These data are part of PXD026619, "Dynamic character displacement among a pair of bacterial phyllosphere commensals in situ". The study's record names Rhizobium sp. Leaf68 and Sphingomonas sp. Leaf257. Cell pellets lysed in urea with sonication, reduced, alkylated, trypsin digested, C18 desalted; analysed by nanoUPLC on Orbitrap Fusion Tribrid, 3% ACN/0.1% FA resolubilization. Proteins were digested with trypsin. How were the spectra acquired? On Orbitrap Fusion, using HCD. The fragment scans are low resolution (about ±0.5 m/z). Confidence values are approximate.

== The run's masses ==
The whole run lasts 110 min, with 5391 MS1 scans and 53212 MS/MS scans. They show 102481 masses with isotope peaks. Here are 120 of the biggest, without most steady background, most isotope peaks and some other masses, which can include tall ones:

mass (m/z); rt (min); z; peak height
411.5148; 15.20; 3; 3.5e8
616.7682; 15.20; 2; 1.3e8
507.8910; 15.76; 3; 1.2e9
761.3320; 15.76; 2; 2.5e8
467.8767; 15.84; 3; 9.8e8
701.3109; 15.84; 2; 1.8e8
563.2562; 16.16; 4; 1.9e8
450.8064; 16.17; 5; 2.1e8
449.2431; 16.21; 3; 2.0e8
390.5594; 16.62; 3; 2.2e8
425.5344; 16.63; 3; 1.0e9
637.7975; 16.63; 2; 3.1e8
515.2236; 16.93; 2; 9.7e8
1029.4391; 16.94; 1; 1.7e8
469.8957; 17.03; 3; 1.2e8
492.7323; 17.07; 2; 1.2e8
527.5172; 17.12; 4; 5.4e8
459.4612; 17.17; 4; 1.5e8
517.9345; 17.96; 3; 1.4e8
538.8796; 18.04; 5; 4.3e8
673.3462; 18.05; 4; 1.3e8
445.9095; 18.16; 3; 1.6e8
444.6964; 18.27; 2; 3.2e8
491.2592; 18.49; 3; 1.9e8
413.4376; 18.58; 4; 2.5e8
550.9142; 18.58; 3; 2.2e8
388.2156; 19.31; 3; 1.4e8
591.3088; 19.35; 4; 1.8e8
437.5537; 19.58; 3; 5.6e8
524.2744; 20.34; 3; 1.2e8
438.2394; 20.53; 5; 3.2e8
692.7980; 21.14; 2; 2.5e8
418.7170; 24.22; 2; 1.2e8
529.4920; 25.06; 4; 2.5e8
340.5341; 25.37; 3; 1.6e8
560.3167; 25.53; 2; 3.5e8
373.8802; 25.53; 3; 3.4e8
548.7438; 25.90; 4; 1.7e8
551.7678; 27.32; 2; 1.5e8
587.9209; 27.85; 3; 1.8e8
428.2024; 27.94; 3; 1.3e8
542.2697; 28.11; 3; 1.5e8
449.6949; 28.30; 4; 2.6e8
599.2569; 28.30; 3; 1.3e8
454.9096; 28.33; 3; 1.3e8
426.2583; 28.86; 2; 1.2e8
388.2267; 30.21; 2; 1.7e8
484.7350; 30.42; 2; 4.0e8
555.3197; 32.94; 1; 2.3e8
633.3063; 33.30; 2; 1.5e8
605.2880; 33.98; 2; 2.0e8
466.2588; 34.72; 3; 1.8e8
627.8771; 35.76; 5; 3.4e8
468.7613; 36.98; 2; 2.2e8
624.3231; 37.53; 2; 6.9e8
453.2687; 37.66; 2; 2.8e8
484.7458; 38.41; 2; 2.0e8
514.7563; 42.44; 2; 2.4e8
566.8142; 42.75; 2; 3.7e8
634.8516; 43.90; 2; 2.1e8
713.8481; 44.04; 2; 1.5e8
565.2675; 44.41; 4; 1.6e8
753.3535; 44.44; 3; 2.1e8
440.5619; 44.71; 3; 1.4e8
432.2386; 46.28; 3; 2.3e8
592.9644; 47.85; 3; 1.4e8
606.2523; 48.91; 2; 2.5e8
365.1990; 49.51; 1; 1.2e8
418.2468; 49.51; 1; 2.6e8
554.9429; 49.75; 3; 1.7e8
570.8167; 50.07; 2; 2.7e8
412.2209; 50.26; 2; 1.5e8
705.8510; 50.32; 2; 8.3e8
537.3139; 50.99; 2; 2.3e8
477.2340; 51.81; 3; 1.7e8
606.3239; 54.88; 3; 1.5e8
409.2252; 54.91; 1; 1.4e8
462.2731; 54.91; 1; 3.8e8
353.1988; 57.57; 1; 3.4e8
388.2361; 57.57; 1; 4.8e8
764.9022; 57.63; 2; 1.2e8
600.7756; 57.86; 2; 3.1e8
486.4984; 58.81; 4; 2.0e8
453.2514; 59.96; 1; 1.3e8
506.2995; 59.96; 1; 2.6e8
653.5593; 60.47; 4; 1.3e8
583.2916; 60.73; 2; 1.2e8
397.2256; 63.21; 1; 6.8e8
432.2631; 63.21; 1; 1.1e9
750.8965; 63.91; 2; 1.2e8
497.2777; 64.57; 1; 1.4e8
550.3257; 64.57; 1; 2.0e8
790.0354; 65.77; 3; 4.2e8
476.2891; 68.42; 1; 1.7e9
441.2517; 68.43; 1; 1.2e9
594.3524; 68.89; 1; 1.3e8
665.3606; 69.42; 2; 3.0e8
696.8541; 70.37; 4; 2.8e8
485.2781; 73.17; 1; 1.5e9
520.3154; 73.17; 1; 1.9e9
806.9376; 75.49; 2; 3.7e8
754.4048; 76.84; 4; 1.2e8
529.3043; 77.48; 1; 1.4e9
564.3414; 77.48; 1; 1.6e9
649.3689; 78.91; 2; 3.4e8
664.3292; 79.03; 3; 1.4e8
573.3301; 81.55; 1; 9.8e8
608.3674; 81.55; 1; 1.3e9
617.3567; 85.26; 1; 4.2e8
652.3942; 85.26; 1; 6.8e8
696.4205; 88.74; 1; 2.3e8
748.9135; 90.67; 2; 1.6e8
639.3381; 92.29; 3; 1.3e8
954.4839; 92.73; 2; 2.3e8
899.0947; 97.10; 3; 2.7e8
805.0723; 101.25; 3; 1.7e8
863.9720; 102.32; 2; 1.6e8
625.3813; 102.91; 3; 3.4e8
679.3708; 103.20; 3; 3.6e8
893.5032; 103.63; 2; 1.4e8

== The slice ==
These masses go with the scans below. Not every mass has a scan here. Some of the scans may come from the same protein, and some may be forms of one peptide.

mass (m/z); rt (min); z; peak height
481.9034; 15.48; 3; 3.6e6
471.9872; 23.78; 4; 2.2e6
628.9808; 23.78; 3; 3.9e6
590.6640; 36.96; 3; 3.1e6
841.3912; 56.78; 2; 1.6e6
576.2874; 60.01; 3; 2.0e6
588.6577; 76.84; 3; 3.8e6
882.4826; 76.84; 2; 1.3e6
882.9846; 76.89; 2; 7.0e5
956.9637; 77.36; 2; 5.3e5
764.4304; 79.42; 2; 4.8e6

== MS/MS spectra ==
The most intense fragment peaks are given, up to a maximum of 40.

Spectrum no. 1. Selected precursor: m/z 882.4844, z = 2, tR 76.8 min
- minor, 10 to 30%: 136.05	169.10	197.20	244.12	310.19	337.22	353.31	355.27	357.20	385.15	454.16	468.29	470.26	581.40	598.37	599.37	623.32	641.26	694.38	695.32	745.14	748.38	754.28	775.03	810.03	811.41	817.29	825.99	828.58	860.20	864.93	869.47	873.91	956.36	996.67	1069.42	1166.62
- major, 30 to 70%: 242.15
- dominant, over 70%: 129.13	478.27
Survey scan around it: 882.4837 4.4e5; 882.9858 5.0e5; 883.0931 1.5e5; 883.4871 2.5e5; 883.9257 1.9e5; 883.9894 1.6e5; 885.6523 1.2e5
Candidate: LKLDQPLSDIYPAYK - confident
Matched peaks: 478.27: y4; 129.13: y1-H2O; 242.15: b2; 825.99: y14++; 1166.62: y10; 310.19: y2; 470.26: b4; 641.26: y5; 355.27: b3; 754.28: y6; 598.37: b5; 581.40: b5-NH3; 869.47: y7; 956.36: y8; 136.05: imm(Y); 337.22: b3-H2O; 623.32: y5-H2O; 1069.42: y9

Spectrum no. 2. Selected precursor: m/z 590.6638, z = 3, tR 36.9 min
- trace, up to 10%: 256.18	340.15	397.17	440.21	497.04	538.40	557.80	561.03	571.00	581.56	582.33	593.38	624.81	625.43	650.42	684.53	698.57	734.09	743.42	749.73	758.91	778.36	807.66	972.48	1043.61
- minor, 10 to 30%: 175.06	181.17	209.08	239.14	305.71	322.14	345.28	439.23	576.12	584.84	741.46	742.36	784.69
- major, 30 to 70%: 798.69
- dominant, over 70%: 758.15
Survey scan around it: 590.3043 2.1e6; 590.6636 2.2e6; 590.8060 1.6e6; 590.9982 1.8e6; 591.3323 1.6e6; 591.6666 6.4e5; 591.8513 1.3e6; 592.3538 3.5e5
Candidate: VRPTRPATLQQFAER - confident
Matched peaks: 758.15: y13++; 798.69: b14++; 239.14: b2-NH3; 175.06: y1; 584.84: precursor-H2O+++; 305.71: b5++; 624.81: b11++; 734.09: b13++; 256.18: b2; 582.33: a5; 650.42: y5; 561.03: b10++; 698.57: b12++; 593.38: b5-NH3; 557.80: y14+++

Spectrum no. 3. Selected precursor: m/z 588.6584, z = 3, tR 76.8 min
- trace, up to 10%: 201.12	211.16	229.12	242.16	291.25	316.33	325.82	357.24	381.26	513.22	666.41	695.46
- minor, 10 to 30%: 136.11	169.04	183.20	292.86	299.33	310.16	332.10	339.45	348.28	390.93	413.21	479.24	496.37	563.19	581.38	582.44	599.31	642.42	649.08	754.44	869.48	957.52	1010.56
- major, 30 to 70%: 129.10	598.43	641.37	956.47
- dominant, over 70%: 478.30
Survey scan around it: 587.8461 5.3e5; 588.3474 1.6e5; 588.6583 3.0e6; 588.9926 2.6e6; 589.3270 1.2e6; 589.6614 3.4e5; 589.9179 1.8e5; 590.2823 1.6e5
The same neutral mass as scan 1, in a different charge state and at about the same time. The peaks in common include that scan's b2, b5, y2, y4, y5, y6, y7 and y8.
Candidate: LKLDQPLSDIYPAYK - confident
Matched peaks: 478.30: y4; 641.37: y5; 956.47: y8; 598.43: b5; 129.10: y1-H2O; 348.28: b6++; 581.38: b5-NH3; 136.11: imm(Y); 479.24: y4 M+1; 310.16: y2; 957.52: y8 M+1; 869.48: y7; 642.42: y5 M+1; 754.44: y6; 599.31: b5 M+1; 1010.56: b9; 582.44: b5-NH3 M+1; 695.46: b6; 381.26: y3; 242.16: b2

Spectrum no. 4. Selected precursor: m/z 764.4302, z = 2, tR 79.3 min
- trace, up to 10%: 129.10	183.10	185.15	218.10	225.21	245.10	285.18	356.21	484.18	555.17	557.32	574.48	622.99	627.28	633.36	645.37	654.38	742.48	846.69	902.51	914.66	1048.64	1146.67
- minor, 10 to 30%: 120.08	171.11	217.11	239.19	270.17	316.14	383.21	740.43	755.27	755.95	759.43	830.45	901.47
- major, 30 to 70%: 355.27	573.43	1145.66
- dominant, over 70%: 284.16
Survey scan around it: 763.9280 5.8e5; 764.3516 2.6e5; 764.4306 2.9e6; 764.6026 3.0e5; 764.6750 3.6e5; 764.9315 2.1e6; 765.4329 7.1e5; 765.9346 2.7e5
Candidate: LGLVPFAANAQVEAK - confident
Matched peaks: 284.16: b3; 573.43: y11++; 1145.66: y11; 355.27: a4; 901.47: y9; 120.08: imm(F); 830.45: y8; 383.21: b4; 171.11: b2; 759.43: y7; 755.27: precursor-H2O++; 1048.64: y10; 218.10: y2; 1146.67: y11 M+1; 557.32: y5-NH3; 645.37: y6; 622.99: y12++; 129.10: y1-H2O; 902.51: y9 M+1

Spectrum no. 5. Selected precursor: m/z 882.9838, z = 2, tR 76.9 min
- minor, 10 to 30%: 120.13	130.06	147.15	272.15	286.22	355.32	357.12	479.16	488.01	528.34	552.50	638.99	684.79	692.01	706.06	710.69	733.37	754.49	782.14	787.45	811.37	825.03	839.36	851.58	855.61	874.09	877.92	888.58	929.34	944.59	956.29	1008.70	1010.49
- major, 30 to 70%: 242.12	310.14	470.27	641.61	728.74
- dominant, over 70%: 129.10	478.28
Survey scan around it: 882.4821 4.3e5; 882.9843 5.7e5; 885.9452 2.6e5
Candidate: LKLDQPLSDIYPAYK with an M+1 precursor - confident
Matched peaks: 478.28: y4; 129.10: y1-H2O; 470.27: b4; 310.14: y2; 641.61: y5; 242.12: b2; 754.49: y6; 147.15: y1; 479.16: y4 M+1; 1010.49: b9; 956.29: y8; 355.32: b3

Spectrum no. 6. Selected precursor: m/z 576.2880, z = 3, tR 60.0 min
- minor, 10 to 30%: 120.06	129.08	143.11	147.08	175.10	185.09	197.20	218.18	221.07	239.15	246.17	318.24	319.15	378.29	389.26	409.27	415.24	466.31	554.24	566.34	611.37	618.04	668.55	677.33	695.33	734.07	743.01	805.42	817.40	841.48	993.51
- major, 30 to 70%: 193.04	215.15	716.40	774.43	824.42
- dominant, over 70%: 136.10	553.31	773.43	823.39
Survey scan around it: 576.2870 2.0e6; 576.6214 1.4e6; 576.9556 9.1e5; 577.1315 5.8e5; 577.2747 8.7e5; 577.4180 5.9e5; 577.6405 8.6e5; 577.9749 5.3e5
Candidate: ELMTHTAGLGYSFTAK - confident
Matched peaks: 553.31: y5; 773.43: y7; 823.39: b8-H2O; 136.10: imm(Y); 215.15: a2; 824.42: b8-H2O M+1; 774.43: y7 M+1; 716.40: y6; 554.24: y5 M+1; 319.15: y3; 129.08: y1-H2O; 466.31: y4; 618.04: y12-H2O++; 695.33: b6-H2O; 218.18: y2; 147.08: y1; 734.07: y14-H2O++; 993.51: b10-H2O; 743.01: y14++; 120.06: imm(F); 677.33: y13++; 668.55: y13-H2O++; 841.48: b8

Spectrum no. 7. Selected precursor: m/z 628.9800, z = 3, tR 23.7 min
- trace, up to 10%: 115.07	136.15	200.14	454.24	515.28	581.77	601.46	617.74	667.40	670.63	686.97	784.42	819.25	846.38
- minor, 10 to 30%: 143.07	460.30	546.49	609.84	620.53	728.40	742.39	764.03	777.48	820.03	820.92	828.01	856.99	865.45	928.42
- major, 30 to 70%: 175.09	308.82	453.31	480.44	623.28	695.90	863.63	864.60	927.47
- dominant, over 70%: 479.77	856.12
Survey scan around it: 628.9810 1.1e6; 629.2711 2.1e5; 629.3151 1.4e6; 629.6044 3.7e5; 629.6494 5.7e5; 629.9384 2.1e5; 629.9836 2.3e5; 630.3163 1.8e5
Candidate: AAAQADRAGDNIDRGLDR - fairly confident
Matched peaks: 479.77: y8++; 856.12: b17++; 308.82: y5++; 175.09: y1; 453.31: y12+++; 927.47: b10; 623.28: precursor-H2O+++; 928.42: b10 M+1; 460.30: y4; 143.07: b2; 667.40: b7-NH3; 601.46: y11++; 581.77: y16+++; 115.07: a2; 515.28: y14+++; 670.63: y12-H2O++

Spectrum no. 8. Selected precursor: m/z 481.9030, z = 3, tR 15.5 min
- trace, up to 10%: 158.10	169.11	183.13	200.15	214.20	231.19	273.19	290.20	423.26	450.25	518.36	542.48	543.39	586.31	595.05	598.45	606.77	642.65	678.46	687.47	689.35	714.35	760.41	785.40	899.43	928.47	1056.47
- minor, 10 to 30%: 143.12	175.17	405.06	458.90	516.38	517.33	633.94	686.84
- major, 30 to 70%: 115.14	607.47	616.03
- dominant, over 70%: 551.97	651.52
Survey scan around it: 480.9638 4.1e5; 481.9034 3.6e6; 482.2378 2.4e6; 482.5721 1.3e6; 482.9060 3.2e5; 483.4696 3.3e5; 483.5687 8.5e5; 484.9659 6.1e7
Candidate: AAAQADRAGDNIDR - confident
Matched peaks: 651.52: y12++; 551.97: y10++; 616.03: y11++; 115.14: a2; 143.12: b2; 458.90: y8++; 175.17: y1; 517.33: y4; 686.84: y13++; 405.06: y11-H2O+++; 516.38: y9++; 760.41: y7; 689.35: y6; 214.20: b3; 290.20: y2; 518.36: y4 M+1; 273.19: y2-NH3; 158.10: y1-NH3

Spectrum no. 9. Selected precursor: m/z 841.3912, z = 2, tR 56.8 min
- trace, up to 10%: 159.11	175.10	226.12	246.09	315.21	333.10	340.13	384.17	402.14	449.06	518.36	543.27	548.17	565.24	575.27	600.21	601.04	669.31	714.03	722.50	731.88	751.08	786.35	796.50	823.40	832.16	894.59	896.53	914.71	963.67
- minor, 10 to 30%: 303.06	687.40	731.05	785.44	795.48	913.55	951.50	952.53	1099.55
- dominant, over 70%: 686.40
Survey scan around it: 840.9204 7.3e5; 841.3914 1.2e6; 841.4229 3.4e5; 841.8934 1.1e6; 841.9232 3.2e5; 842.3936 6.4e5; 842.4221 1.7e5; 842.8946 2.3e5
Candidate: MNSSYWQVPASAANR - confident
Matched peaks: 686.40: y7; 785.44: y8; 913.55: y9; 687.40: y7 M+1; 1099.55: y10; 246.09: b2; 786.35: y8 M+1; 914.71: y9 M+1; 565.24: b5-H2O; 402.14: b4-H2O; 518.36: y5; 175.10: y1; 669.31: y7-NH3; 315.21: b3-H2O; 333.10: b3; 159.11: imm(W); 896.53: y9-NH3

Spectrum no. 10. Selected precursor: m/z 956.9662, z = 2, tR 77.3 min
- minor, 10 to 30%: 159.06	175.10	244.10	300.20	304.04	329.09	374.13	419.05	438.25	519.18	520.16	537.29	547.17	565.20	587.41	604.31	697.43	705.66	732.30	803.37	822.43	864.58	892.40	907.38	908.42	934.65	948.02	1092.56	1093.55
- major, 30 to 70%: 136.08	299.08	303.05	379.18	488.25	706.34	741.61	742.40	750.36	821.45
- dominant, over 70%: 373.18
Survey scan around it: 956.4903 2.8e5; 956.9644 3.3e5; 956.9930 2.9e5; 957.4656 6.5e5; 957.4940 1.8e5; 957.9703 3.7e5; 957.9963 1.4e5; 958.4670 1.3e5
Candidate: GTYGWGGAAGTIAYVDPTR - confident
Matched peaks: 373.18: y3; 136.08: imm(Y); 821.45: y7; 488.25: y4; 750.36: y6 or b8; 379.18: b4; 1092.56: y10 or b12; 934.65: y8; 565.20: b5; 822.43: y7 M+1; 587.41: y5; 547.17: b5-H2O; 374.13: y3 M+1; 537.29: a5; 803.37: b9-H2O or y7-H2O; 732.30: b8-H2O; 604.31: b6-H2O; 175.10: y1; 948.02: precursor-H2O++

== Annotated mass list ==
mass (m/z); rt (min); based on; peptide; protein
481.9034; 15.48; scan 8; AAAQADRAGDNIDR; Lipoprotein (A0A7Y7QSM0)
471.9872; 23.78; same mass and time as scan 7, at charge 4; AAAQADRAGDNIDRGLDR; Lipoprotein (A0A7Y7QSM0)
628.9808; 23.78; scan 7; AAAQADRAGDNIDRGLDR; Lipoprotein (A0A7Y7QSM0)
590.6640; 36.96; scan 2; VRPTRPATLQQFAER; Beta-lactamase family protein (A0ABU5LUC8)
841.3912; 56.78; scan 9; MNSSYWQVPASAANR; a variant or close relative of Beta-lactamase family protein (A0ABU5LUC8)
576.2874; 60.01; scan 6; ELMTHTAGLGYSFTAK; Beta-lactamase family protein (A0ABU5LUC8)
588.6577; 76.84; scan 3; LKLDQPLSDIYPAYK; Beta-lactamase family protein (A0ABU5LUC8)
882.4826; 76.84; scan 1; LKLDQPLSDIYPAYK; Beta-lactamase family protein (A0ABU5LUC8)
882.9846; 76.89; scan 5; LKLDQPLSDIYPAYK with an M+1 precursor; Beta-lactamase family protein (A0ABU5LUC8)
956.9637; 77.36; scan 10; GTYGWGGAAGTIAYVDPTR; Beta-lactamase family protein (A0ABU5LUC8)
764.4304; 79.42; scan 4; LGLVPFAANAQVEAK; Beta-lactamase family protein (A0ABU5LUC8)

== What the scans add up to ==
- Scans 1, 2, 3, 4, 5, 6, 9 and 10: 6 peptides of Beta-lactamase family protein (N4G62_16050, A0ABU5LUC8, Sphingomonas sanguinis) or of its close relatives.
- Scans 7 and 8: 2 peptides of Lipoprotein (HLV41_02675, A0A7Y7QSM0, Sphingomonas sanguinis). These scans cover residues 82-99 of its 128 residues.